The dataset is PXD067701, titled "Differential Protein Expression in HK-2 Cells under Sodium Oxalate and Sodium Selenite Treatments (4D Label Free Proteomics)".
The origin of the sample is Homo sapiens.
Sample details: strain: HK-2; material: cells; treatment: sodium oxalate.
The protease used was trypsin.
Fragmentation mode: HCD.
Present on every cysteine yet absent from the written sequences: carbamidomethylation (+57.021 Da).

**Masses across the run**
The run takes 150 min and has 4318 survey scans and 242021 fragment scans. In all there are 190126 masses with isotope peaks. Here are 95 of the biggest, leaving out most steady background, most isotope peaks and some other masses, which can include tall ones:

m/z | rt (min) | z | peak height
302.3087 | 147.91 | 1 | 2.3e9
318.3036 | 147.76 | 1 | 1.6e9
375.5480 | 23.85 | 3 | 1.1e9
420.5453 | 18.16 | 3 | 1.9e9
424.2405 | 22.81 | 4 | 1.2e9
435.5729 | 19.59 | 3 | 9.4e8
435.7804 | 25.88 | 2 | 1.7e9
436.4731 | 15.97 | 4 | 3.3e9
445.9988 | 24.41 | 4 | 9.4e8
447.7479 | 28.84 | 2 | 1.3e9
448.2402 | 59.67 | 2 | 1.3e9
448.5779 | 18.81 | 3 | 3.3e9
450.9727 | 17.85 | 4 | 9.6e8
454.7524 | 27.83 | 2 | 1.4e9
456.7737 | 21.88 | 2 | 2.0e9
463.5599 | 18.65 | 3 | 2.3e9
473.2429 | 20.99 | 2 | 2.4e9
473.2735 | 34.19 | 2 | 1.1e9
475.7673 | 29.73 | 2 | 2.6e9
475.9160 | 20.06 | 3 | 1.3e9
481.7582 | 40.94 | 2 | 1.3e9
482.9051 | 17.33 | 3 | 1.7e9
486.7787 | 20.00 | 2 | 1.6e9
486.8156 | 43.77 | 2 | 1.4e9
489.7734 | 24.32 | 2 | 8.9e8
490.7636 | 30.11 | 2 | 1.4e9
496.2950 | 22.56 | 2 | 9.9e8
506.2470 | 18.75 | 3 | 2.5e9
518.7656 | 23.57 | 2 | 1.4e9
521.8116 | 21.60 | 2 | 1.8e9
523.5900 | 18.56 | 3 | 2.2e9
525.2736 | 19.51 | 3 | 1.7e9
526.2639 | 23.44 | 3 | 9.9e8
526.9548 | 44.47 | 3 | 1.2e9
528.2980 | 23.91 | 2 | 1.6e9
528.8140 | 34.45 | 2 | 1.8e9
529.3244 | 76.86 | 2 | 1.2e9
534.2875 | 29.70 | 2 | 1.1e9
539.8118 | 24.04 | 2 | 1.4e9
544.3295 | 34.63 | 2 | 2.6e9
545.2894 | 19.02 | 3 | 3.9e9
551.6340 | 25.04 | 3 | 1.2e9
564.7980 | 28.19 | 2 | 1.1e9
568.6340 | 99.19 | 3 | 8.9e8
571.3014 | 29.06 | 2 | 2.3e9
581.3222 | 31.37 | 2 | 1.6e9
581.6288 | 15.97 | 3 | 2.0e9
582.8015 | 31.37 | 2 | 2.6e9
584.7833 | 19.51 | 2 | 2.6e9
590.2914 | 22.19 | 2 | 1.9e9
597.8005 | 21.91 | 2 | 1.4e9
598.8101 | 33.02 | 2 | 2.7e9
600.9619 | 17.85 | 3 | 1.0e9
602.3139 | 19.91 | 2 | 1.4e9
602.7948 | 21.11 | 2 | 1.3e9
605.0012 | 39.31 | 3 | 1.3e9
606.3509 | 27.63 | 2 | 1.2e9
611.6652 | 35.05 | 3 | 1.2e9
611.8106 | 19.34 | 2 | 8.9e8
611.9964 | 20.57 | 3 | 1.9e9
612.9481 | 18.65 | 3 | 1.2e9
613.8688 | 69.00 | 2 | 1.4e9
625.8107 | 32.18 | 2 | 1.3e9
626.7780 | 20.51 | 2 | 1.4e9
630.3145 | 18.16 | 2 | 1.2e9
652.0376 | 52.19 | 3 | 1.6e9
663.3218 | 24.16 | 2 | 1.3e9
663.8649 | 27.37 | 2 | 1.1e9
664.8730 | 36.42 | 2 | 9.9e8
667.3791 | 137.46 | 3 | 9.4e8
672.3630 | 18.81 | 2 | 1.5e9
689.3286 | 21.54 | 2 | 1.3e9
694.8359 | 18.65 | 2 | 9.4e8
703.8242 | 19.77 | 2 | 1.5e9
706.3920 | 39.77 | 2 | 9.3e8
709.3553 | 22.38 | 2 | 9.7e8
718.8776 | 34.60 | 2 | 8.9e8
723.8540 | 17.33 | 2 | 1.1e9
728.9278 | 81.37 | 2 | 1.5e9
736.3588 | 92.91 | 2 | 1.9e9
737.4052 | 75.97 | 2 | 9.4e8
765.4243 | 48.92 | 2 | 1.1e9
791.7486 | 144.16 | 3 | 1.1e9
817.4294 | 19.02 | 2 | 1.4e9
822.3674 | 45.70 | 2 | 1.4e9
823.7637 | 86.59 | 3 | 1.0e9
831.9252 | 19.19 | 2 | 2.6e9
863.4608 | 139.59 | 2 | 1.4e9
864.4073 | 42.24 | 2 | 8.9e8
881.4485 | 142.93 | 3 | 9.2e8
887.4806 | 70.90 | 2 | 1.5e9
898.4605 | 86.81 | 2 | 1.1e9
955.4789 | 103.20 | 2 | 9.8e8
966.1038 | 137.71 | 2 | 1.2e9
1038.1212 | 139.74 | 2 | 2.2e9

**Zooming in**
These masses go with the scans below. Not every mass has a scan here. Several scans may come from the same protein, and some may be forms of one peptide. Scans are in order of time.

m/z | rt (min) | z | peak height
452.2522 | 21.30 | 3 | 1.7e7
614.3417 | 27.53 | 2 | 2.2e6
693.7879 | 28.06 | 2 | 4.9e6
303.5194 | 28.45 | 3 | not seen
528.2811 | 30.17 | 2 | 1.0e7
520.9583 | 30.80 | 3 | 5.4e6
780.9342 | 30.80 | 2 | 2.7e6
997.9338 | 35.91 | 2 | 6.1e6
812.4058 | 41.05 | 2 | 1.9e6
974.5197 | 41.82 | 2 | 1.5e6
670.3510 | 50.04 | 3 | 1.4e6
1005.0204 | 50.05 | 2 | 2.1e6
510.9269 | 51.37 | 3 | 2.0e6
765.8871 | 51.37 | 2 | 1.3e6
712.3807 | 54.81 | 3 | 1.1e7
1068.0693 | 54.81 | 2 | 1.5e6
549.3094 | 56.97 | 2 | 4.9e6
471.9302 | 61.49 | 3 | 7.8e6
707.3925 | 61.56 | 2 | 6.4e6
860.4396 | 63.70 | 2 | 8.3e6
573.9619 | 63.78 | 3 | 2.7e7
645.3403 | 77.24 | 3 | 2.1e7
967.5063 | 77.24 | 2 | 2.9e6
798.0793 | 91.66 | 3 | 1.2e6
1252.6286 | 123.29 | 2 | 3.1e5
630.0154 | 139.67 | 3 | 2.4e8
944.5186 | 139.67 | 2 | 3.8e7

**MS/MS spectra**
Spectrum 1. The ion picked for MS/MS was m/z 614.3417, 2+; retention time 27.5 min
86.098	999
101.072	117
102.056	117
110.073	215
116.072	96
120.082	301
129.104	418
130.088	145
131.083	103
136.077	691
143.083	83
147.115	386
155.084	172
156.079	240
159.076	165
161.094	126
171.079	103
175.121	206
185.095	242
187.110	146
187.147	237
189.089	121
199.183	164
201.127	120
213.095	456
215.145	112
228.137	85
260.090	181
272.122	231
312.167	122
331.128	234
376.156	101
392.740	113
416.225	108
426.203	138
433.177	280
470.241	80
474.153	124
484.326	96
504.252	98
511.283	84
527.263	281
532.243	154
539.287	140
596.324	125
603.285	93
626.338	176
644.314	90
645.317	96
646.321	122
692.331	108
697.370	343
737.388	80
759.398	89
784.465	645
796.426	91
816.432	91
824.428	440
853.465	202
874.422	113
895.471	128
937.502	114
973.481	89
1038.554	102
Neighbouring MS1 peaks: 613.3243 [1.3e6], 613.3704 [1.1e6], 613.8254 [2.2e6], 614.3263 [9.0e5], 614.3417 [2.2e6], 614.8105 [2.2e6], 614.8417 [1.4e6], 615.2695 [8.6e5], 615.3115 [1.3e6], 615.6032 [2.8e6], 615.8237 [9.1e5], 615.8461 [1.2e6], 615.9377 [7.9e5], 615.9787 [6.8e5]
First choice: ASGDLPEAQIVK
Chance of being right: 0.65
What each peak is:
86.098 Imm-L/I
101.072 Imm-Q
102.056 Imm-E
129.104 y1-H2O
130.088 y1-NH3
131.083 a2
147.115 y1
159.076 b2
260.090 int(SGD)
331.128 b4
392.740 y7^2
426.203 b5-H2O
539.287 int(PEAQI)
784.465 y7

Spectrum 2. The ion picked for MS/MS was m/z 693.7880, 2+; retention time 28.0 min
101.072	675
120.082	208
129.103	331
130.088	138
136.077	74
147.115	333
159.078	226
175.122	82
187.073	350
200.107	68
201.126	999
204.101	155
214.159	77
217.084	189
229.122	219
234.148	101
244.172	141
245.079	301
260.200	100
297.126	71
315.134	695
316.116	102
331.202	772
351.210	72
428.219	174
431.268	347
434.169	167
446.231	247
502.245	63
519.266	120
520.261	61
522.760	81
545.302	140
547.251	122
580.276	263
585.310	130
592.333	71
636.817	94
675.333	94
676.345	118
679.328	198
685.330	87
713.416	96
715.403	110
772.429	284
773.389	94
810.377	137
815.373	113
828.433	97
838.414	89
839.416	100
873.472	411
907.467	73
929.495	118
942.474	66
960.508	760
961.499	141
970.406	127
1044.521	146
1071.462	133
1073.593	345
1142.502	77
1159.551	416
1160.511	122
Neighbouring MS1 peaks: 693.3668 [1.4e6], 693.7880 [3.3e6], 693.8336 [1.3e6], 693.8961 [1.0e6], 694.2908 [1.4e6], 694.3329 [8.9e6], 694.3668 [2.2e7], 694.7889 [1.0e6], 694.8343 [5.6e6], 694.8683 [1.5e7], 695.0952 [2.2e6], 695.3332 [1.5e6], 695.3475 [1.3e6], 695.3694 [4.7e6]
First choice: DEATCMGFCAPK
Chance of being right: 0.90
What each peak is:
120.082 Imm-F
129.103 y1-H2O
130.088 y1-NH3
147.115 y1
217.084 a2
244.172 y2
245.079 b2
316.116 b3
679.328 y6
810.377 y7
970.406 y8
1071.462 y9
1142.502 y10

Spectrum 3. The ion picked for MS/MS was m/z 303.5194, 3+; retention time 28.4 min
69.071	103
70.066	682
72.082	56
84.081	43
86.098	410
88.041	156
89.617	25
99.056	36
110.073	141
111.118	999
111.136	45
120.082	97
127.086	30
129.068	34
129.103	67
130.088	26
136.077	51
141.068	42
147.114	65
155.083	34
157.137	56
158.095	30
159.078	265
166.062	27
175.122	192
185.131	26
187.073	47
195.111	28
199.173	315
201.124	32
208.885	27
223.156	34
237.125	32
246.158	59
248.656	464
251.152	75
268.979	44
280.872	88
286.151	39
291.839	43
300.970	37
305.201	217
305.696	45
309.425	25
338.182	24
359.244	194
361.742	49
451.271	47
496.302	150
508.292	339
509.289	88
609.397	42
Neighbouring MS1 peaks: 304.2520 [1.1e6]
First choice: DALLHLAR
Chance of being right: 0.99
What each peak is:
86.098 Imm-L/I
88.041 a1
110.073 Imm-H
158.095 y1-NH3
159.078 a2
175.122 y1
187.073 b2
246.158 y2
248.656 y4^2
305.201 y5^2
359.244 y3
361.742 y6^2
496.302 y4
609.397 y5

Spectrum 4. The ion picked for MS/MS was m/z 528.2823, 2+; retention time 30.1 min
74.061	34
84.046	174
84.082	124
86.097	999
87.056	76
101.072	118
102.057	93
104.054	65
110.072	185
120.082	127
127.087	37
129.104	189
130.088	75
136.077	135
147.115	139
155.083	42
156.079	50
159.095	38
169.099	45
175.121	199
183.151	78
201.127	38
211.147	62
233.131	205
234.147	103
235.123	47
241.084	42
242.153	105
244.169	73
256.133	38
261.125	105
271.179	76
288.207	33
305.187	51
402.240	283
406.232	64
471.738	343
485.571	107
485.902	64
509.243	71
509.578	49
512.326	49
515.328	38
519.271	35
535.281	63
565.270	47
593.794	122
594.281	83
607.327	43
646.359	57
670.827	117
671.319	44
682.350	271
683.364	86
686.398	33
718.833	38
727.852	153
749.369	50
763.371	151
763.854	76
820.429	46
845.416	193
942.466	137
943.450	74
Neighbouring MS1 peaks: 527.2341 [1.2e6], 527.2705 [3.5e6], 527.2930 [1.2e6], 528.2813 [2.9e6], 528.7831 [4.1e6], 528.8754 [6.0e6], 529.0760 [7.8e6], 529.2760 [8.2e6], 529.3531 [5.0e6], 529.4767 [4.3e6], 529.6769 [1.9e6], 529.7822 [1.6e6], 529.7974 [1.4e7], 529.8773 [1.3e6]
First choice: IPYFETSAK
Chance of being right: 0.99
What each peak is:
74.061 Imm-T
84.046 Imm-E-H2O
84.082 Imm-K-NH3
86.097 Imm-L/I
102.057 Imm-E
120.082 Imm-F
129.104 y1-H2O
130.088 y1-NH3
136.077 Imm-Y
147.115 y1
183.151 a2
201.127 y2-NH3
211.147 b2
233.131 int(PY-CO)
261.125 int(PY)
305.187 y3
406.232 y4
471.738 y8^2
519.271 precursor-H2O^2
535.281 y5
682.350 y6
845.416 y7
942.466 y8

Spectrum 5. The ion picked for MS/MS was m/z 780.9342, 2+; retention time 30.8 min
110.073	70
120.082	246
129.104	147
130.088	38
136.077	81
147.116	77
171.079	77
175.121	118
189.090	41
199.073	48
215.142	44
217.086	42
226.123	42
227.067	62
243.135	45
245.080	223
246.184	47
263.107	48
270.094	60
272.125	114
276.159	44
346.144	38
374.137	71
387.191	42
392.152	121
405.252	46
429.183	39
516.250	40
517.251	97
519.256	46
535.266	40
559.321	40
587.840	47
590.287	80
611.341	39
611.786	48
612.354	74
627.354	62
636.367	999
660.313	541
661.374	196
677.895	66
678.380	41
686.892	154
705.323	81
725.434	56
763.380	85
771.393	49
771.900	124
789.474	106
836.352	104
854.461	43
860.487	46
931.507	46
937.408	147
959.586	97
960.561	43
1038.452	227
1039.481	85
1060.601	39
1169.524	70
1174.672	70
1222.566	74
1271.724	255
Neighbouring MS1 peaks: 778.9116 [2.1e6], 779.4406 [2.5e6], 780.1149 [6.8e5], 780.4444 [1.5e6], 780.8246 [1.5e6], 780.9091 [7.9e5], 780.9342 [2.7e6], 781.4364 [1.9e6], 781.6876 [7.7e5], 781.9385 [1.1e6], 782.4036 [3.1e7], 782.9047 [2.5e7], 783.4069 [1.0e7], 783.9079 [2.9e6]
First choice: STTPGGTGIKPFLER
Chance of being right: 0.99
What each peak is:
120.082 Imm-F
171.079 b2-H2O
175.121 y1
189.090 b2
215.142 int(LE-CO)
243.135 int(LE)
272.125 b3-H2O
387.191 b4
587.840 y11^2
627.354 y12-H2O^2
636.367 y12^2
661.374 y5
678.380 y13-NH3^2
686.892 y13^2
789.474 y6
959.586 y8
1174.672 y11
1271.724 y12

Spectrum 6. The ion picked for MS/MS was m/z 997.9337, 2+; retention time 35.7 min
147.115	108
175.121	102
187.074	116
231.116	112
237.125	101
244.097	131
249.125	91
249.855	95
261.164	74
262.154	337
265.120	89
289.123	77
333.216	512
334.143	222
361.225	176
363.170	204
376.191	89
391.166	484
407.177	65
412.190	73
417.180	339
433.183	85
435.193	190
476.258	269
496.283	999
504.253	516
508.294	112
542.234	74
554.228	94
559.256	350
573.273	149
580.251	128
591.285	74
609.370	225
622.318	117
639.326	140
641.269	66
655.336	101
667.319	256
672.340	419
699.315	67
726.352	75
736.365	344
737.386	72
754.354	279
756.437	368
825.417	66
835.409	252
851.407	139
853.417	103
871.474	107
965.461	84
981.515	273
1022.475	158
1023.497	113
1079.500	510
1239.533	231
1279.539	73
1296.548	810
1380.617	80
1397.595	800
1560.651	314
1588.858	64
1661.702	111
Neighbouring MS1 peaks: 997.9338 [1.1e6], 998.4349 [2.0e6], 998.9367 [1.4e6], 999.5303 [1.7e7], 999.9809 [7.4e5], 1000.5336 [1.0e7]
First choice: DAFTYTGCGGNDNNFVSR
Chance of being right: 0.99
What each peak is:
175.121 y1
187.074 b2
262.154 y2
334.143 b3
361.225 y3
412.190 int(FTY)
417.180 b4-H2O
435.193 b4
508.294 y4
580.251 b5-H2O
699.315 b6
736.365 y6
851.407 y7
965.461 y8
1022.475 y9
1079.500 y10
1239.533 y11
1279.539 y12-NH3
1296.548 y12
1397.595 y13
1560.651 y14
1661.702 y15

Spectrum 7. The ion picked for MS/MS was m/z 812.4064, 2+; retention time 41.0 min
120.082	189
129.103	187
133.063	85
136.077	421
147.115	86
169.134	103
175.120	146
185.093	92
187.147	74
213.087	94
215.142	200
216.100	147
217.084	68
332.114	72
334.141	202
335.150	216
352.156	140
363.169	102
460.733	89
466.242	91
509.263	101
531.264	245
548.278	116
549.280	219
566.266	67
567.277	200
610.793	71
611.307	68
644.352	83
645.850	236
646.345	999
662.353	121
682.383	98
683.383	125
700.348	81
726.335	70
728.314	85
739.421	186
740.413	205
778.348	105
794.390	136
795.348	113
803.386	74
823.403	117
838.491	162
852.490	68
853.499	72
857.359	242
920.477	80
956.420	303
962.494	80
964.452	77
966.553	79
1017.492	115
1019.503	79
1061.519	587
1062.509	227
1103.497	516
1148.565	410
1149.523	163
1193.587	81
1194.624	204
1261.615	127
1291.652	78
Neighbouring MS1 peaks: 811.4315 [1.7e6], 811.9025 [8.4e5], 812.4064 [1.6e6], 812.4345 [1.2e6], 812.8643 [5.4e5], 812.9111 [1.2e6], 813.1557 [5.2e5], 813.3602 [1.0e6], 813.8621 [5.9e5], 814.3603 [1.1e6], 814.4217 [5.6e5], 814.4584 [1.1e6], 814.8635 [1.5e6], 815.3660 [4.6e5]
First choice: SGAFLSPSVSVQECR
Chance of being right: 0.99
What each peak is:
120.082 Imm-F
175.120 y1
216.100 b3
335.150 y2
363.169 b4
531.264 y9^2
566.266 y10-NH3^2
778.348 y6
803.386 precursor-H2O^2
964.452 y8
1061.519 y9
1148.565 y10
1261.615 y11

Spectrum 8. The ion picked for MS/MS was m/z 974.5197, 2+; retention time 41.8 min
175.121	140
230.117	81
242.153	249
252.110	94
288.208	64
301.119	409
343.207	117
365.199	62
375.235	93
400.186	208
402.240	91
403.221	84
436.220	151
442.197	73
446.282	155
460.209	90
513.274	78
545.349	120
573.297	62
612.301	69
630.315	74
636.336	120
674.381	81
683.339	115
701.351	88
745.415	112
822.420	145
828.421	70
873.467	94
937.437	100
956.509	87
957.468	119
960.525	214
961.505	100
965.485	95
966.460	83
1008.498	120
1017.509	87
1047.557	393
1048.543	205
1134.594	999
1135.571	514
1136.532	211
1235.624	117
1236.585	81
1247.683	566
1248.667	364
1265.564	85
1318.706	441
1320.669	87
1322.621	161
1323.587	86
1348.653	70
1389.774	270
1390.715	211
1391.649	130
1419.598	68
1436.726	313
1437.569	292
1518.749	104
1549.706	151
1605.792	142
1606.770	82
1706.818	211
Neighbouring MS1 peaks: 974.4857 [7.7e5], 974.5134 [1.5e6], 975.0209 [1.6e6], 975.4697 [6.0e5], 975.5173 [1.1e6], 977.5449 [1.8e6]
First choice: LQTSEAALSSSQAEVASLR
Chance of being right: 0.99
What each peak is:
175.121 y1
242.153 b2
288.208 y2
343.207 b3
375.235 y3
446.282 y4
545.349 y5
612.301 b6-H2O
630.315 b6
674.381 y6
683.339 b7-H2O
701.351 b7
745.415 y7
873.467 y8
960.525 y9
965.485 precursor-H2O^2
1047.557 y10
1134.594 y11
1247.683 y12
1318.706 y13
1518.749 y15
1605.792 y16

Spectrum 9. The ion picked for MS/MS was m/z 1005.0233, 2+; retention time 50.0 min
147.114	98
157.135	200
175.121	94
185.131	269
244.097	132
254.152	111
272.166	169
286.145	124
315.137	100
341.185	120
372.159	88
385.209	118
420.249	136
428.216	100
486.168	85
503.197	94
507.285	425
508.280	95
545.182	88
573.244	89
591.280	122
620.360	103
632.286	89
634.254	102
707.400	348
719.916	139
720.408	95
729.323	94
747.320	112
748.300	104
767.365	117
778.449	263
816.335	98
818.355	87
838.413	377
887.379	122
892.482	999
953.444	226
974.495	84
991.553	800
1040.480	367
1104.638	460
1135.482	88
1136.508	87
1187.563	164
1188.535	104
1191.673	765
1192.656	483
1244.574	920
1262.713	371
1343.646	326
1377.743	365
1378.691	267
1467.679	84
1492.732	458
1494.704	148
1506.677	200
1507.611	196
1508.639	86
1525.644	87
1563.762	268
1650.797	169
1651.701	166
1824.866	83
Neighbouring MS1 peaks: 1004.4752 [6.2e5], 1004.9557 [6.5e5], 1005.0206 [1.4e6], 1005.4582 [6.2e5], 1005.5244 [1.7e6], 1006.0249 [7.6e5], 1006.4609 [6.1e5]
First choice: ALSSSADDASLVNASISSSVK
Chance of being right: 0.99
What each peak is:
147.114 y1
157.135 a2
185.131 b2
254.152 b3-H2O
272.166 b3
341.185 b4-H2O
420.249 y4
428.216 b5-H2O
507.285 y5
620.360 y6
632.286 b7
707.400 y7
729.323 b8-H2O
747.320 b8
778.449 y8
818.355 b9
887.379 b10-H2O
892.482 y9
991.553 y10
1104.638 y11
1191.673 y12
1262.713 y13
1377.743 y14
1492.732 y15
1563.762 y16
1650.797 y17
1824.866 y19

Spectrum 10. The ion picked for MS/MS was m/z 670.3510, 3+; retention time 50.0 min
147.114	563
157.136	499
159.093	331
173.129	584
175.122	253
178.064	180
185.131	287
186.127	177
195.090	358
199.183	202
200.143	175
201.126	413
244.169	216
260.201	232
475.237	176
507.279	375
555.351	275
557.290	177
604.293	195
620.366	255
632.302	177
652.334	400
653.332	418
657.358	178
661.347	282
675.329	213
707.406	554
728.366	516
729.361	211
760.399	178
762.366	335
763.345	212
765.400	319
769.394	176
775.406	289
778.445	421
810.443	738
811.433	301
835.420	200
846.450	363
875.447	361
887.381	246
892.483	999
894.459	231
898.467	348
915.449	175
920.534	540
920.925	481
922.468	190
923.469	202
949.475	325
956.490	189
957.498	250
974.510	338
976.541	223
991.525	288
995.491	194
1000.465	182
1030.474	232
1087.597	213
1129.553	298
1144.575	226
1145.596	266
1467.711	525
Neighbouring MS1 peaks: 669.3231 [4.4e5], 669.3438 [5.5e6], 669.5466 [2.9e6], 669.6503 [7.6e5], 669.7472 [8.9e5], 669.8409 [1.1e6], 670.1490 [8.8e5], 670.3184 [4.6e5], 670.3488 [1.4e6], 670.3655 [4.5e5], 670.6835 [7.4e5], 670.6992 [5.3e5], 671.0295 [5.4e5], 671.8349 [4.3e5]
The same neutral mass as scan 9, at another charge and at about the same time. Recurring here: that scan's b2, b7, y1, y5, y6, y7, y8 and y9.
First choice: ALSSSADDASLVNASISSSVK
Chance of being right: 0.90
What each peak is:
147.114 y1
157.136 a2
185.131 b2
244.169 a3
507.279 y5
620.366 y6
632.302 b7
707.406 y7
778.445 y8
875.447 y9-NH3
887.381 b10-H2O
892.483 y9
974.510 y10-NH3
991.525 y10
1000.465 b11-H2O
1087.597 y11-NH3

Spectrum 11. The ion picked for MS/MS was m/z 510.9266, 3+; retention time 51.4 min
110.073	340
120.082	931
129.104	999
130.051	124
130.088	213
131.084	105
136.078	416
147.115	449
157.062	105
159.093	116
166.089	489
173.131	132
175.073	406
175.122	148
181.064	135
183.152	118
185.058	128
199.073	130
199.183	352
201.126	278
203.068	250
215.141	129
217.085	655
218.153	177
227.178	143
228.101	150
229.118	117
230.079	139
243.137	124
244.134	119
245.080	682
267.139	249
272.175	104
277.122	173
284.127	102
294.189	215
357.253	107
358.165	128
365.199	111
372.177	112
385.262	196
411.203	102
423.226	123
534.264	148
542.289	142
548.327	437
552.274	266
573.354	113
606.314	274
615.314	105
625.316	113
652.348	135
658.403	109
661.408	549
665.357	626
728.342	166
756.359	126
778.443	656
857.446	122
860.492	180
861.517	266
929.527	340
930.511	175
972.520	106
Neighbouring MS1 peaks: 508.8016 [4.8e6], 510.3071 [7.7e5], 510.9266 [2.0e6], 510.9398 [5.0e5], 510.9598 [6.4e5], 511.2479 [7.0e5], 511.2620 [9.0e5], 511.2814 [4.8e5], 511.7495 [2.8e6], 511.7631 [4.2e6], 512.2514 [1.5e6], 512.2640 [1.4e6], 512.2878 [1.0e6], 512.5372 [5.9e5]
First choice: DSVEQDFHLEIAK
Chance of being right: 0.99
What each peak is:
110.073 Imm-H
120.082 Imm-F
129.104 y1-H2O
130.088 y1-NH3
147.115 y1
175.073 a2
185.058 b2-H2O
201.126 y2-NH3
203.068 b2
218.153 y2
284.127 b3-H2O
542.289 y9-NH3^2
573.354 y5
606.314 y10-H2O^2
615.314 y10^2
972.520 y8

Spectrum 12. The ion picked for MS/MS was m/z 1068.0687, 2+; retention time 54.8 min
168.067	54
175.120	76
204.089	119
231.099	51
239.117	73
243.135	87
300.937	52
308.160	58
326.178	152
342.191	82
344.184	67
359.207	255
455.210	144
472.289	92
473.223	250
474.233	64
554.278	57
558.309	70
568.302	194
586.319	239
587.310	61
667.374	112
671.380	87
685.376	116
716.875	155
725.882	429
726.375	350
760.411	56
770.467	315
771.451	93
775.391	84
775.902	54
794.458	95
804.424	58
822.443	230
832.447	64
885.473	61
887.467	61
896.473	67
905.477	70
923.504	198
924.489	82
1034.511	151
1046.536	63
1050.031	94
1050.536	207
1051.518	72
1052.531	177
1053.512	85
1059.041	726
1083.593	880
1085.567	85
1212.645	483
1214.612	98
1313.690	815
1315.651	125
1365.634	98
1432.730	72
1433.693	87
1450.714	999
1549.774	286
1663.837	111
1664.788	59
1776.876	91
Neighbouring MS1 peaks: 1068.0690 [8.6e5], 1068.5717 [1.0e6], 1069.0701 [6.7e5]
First choice: ETIELVHTEPTDVAQLPSR
Chance of being right: 0.99
What each peak is:
175.120 y1
231.099 b2
239.117 int(HT)
243.135 int(IE)
326.178 b3-H2O
344.184 b3
359.207 y3
455.210 b4-H2O
472.289 y4
473.223 b4
568.302 b5-H2O
586.319 b5
667.374 b6-H2O
671.380 y6
685.376 b6
716.875 y13-H2O^2
725.882 y13^2
770.467 y7
775.391 y14^2
804.424 b7-H2O
822.443 b7
885.473 y8
887.467 y16-H2O^2
896.473 y16^2
905.477 b8-H2O
923.504 b8
1034.511 b9-H2O
1052.531 b9
1059.041 precursor-H2O^2
1083.593 y10
1212.645 y11
1313.690 y12
1365.634 b12
1432.730 y13-H2O
1433.693 y13-NH3
1450.714 y13
1549.774 y14
1663.837 b15
1776.876 b16

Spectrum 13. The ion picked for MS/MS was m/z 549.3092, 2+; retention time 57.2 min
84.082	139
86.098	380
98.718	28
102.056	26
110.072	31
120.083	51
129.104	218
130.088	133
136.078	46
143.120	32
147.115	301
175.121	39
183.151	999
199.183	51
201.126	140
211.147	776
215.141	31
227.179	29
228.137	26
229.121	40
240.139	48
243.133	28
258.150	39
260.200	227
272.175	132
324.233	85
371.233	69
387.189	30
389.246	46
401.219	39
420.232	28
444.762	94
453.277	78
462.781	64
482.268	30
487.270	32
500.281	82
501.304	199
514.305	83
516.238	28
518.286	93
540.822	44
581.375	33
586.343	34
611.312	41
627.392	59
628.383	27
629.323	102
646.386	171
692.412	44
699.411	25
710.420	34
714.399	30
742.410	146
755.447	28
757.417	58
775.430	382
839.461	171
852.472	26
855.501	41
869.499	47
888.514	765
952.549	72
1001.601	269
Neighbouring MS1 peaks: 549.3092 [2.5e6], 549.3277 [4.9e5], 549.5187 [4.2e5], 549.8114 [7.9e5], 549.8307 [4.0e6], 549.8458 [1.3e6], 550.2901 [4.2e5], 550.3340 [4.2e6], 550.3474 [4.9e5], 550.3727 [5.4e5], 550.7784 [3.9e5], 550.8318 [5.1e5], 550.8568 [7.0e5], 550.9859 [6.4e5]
First choice: DLNQLLEPR
Chance of being right: 0.90
What each peak is:
86.098 Imm-L/I
102.056 Imm-E
175.121 y1
201.126 a2
229.121 b2
272.175 y2
401.219 y3
514.305 y4
627.392 y5
755.447 y6
852.472 y7-NH3
869.499 y7

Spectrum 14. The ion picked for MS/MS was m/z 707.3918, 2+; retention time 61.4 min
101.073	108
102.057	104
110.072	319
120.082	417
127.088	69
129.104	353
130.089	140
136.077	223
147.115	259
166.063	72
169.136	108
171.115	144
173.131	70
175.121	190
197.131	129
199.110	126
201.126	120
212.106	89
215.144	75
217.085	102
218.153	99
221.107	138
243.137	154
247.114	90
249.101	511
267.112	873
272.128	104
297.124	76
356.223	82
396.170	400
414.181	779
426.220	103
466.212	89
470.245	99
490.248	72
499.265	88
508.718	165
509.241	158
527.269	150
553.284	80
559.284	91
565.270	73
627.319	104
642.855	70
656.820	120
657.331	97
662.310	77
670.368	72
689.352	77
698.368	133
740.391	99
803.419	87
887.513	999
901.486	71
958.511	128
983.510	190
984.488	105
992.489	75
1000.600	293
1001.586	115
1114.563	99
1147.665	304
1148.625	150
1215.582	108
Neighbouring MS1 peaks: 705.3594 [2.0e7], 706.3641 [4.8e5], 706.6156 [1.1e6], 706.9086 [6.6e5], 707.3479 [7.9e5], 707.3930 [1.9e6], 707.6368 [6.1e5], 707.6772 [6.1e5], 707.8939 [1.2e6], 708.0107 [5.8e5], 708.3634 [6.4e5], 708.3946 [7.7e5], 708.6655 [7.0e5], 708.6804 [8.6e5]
First choice: EHFLPMLQTVAK
Chance of being right: 0.99
What each peak is:
101.073 Imm-Q
102.057 a1
110.072 Imm-H
120.082 Imm-F
129.104 y1-H2O
130.089 y1-NH3
147.115 y1
171.115 int(VA)
201.126 y2-NH3
218.153 y2
249.101 b2-H2O
267.112 b2
396.170 b3-H2O
414.181 b3
490.248 b8-NH3^2
527.269 b4
670.368 int(PMLQTV)
887.513 y8
1000.600 y9
1147.665 y10

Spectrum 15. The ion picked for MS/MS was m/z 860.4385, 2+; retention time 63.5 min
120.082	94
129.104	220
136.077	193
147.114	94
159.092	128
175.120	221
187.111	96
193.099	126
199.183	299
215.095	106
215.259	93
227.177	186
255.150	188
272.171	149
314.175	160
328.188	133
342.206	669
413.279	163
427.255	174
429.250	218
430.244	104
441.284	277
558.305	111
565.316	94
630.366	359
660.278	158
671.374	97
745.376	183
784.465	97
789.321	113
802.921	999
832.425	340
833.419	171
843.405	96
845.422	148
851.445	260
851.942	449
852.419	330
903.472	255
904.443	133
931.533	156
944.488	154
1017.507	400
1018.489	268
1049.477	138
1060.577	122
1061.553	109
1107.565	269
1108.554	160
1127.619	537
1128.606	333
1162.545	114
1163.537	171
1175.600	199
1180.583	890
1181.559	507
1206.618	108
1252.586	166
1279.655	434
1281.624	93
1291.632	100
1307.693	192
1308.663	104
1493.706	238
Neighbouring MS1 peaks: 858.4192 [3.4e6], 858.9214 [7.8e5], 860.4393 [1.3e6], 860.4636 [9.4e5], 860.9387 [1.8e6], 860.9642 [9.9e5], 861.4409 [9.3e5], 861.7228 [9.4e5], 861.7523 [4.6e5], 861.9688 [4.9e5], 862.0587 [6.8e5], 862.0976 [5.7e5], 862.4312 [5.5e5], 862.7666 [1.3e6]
First choice: DSWRDEFLIQASPR
Chance of being right: 0.99
What each peak is:
120.082 Imm-F
159.092 Imm-W
175.120 y1
272.171 y2
430.244 y4
558.305 y5
660.278 b5
671.374 y6
784.465 y7
789.321 b6
802.921 y13^2
931.533 y8
1049.477 b8
1060.577 y9
1162.545 b9
1175.600 y10

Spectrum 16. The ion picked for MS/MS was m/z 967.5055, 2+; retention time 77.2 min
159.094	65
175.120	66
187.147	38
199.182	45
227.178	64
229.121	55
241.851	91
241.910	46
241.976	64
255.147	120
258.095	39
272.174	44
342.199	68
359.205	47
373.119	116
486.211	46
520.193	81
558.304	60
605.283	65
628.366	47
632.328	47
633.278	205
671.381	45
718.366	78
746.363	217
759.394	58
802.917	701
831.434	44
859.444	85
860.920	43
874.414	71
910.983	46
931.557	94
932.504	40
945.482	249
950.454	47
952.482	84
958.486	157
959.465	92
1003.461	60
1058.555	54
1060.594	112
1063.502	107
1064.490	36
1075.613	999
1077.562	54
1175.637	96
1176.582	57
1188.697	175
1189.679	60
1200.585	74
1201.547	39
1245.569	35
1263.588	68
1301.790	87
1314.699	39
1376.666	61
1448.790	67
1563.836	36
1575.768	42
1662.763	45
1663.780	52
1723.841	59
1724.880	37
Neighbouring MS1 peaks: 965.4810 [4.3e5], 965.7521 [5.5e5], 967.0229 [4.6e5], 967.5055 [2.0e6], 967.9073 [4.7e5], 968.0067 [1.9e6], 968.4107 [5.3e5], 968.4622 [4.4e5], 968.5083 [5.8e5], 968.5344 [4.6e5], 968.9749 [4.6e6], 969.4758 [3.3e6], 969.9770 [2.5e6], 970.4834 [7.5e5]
Compared with scan 15, this peptide measures about 214.13 Da heavier. Recurring here: that scan's y1, y2, y5, y6, y9 and y13^2. Moved by the same mass: that scan's b5 to 874.414 (b7 here), b6 to 1003.461 (b8 here), b8 to 1263.588 (b10 here), b9 to 1376.666 (b11 here).
First choice: TLDSWRDEFLIQASPR
Chance of being right: 0.99
What each peak is:
159.094 Imm-W
175.120 y1
187.147 a2
255.147 y2-NH3
272.174 y2
359.205 y3
558.304 y5
671.381 y6
759.394 y12^2
802.917 y13^2
874.414 b7
958.486 precursor-H2O^2
1003.461 b8
1060.594 y9
1245.569 b10-H2O
1263.588 b10
1314.699 y11-NH3
1376.666 b11
1575.768 b13

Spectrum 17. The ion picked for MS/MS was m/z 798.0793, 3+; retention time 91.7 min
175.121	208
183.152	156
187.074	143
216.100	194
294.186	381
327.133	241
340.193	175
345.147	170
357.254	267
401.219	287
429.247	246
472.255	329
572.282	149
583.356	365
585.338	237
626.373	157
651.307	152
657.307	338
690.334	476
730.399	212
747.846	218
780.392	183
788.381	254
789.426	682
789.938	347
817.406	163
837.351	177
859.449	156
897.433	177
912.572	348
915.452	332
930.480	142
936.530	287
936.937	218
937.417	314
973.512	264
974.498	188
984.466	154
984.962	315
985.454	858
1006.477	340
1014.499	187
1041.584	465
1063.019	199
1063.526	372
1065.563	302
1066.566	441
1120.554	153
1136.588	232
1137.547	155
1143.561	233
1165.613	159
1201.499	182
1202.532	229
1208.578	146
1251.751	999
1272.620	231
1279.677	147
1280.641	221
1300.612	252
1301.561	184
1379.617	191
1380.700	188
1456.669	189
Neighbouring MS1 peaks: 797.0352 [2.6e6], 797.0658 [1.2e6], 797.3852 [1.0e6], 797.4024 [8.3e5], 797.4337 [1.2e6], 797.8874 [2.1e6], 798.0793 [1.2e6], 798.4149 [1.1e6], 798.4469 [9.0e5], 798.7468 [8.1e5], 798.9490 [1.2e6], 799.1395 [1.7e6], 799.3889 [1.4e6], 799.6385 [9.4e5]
First choice: N[Deamidated]ALKQETEVELYNEFPEPIK
Chance of being right: 0.90
What each peak is:
187.074 b2
357.254 y3
572.282 b10^2
583.356 y5
730.399 y6
859.449 y7
897.433 b8-H2O
915.452 b8
973.512 y8
1014.499 b9
1136.588 y9
1143.561 b10

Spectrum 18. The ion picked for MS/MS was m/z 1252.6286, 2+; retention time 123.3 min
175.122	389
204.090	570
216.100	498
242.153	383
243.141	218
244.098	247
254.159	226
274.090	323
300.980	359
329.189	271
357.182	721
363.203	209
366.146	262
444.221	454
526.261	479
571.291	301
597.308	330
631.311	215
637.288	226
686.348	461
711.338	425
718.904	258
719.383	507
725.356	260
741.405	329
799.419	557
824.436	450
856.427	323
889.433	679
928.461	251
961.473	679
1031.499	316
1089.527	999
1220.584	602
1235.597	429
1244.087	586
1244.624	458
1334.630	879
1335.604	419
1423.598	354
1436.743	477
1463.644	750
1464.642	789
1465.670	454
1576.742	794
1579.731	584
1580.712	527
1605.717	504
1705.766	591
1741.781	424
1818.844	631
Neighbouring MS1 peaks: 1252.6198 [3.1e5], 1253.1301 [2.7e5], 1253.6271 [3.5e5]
First choice: SQLDLELEIENMGAHLNAYTSR
Chance of being right: 0.99
What each peak is:
175.122 y1
216.100 b2
363.203 y3
526.261 y4
597.308 y5
686.348 b6
711.338 y6
799.419 b7
824.436 y7
928.461 b8
961.473 y8
1089.527 y10
1220.584 y11
1244.087 precursor-NH3^2
1334.630 y12
1463.644 y13
1464.642 y13 isotope
1576.742 y14
1705.766 y15

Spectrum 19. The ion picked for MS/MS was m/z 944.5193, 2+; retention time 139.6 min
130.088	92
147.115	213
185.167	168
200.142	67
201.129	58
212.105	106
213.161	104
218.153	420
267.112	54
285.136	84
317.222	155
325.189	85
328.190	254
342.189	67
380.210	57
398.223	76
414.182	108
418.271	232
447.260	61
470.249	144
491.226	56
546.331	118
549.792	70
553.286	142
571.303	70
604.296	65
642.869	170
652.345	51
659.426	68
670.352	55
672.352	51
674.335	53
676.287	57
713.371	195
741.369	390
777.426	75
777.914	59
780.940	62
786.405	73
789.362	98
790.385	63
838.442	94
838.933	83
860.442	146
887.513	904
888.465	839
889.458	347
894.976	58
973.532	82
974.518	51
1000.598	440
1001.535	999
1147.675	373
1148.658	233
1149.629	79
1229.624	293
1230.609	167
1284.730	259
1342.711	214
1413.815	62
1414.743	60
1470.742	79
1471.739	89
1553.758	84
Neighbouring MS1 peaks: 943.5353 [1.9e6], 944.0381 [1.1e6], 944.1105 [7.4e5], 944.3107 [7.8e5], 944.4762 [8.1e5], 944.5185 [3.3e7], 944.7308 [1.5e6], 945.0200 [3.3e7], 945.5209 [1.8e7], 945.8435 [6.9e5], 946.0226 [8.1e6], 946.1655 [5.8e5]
Against scan 14, the neutral mass is about 474.26 Da heavier. Shared peaks include that scan's y1, y2, y8, y9 and y10. Moved by the same mass: that scan's b2 to 741.369 (b6 here).
First choice: VLDFEHFLPMLQTVAK
Chance of being right: 0.99
What each peak is:
130.088 y1-NH3
147.115 y1
185.167 a2
200.142 y2-H2O
201.129 y2-NH3
213.161 b2
218.153 y2
267.112 int(EH)
285.136 int(HF)
317.222 y3
328.190 b3
342.189 int(LPM)
398.223 int(HFL)
414.182 int(FEH)
418.271 y4
470.249 int(PMLQ)
546.331 y5
549.792 b9^2
604.296 b5
642.869 y11^2
713.371 a6
741.369 b6
786.405 b13^2
838.442 y14^2
887.513 y8
894.976 y15^2
1000.598 y9
1147.675 y10
1229.624 b10
1284.730 y11
1342.711 b11

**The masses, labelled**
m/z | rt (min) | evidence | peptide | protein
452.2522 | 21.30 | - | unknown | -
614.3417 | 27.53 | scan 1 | ASGDLPEAQIVK (uncertain) | NUP98, if the peptide is right
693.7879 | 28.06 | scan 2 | DEATCMGFCAPK | TFPI2
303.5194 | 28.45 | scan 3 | DALLHLAR | KIFC1
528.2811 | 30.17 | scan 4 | IPYFETSAK | RAB7A
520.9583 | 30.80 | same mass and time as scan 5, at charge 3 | STTPGGTGIKPFLER | ANLN
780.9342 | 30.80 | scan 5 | STTPGGTGIKPFLER | ANLN
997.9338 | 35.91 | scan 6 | DAFTYTGCGGNDNNFVSR | TFPI2
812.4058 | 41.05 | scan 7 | SGAFLSPSVSVQECR | NUP98
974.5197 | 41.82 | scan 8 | LQTSEAALSSSQAEVASLR | KIFC1
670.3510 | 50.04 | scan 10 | ALSSSADDASLVNASISSSVK | ANLN
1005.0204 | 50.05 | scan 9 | ALSSSADDASLVNASISSSVK | ANLN
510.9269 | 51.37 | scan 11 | DSVEQDFHLEIAK | TWF2
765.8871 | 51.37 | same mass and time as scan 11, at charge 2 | DSVEQDFHLEIAK | TWF2
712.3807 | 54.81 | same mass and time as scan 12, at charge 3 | ETIELVHTEPTDVAQLPSR | TWF2
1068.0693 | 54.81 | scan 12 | ETIELVHTEPTDVAQLPSR | TWF2
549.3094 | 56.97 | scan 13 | DLNQLLEPR | NUP98
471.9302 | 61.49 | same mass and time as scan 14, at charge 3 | EHFLPMLQTVAK | MYL6
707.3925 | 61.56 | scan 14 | EHFLPMLQTVAK | MYL6
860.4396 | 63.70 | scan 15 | DSWRDEFLIQASPR | RAB7A
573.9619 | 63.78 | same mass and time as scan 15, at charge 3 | DSWRDEFLIQASPR | RAB7A
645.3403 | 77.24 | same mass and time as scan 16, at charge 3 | TLDSWRDEFLIQASPR | RAB7A
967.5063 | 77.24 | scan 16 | TLDSWRDEFLIQASPR | RAB7A
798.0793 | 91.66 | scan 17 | N[Deamidated]ALKQETEVELYNEFPEPIK | RAB7A
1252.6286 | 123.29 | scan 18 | SQLDLELEIENMGAHLNAYTSR | PMPCB
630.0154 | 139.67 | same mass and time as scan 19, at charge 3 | VLDFEHFLPMLQTVAK | MYL6
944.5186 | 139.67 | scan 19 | VLDFEHFLPMLQTVAK | MYL6

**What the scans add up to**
- Scans 2 and 6: 2 peptides of Tissue factor pathway inhibitor 2 (TFPI2, P48307). These scans cover residues 141-152 and 184-201 of its 235 residues.
- Scans 3 and 8: 2 peptides of Kinesin-like protein KIFC1 (KIFC1, Q9BW19). These scans cover residues 255-273 and 514-521 of its 673 residues.
- Scans 4, 15, 16 and 17: 4 peptides of Ras-related protein Rab-7a (RAB7A, P51149). These scans cover residues 98-113, 149-157 and 172-191 of its 207 residues.
- Scans 5, 9 and 10: 2 peptides of Anillin (ANLN, Q9NQW6). These scans cover residues 272-292 and 362-376 of its 1124 residues.
- Scans 7 and 13: 2 peptides of Nuclear pore complex protein Nup98-Nup96 (NUP98, P52948). These scans cover residues 1055-1069 and 1505-1513 of its 1817 residues. Scan 1 may belong here too.
- Scans 11 and 12: 2 peptides of Twinfilin-2 (TWF2, Q6IBS0). These scans cover residues 210-228 and 281-293 of its 349 residues.
- Scans 14 and 19: 2 peptides of Myosin light polypeptide 6 (MYL6, P60660). These scans cover residues 64-79 of its 151 residues.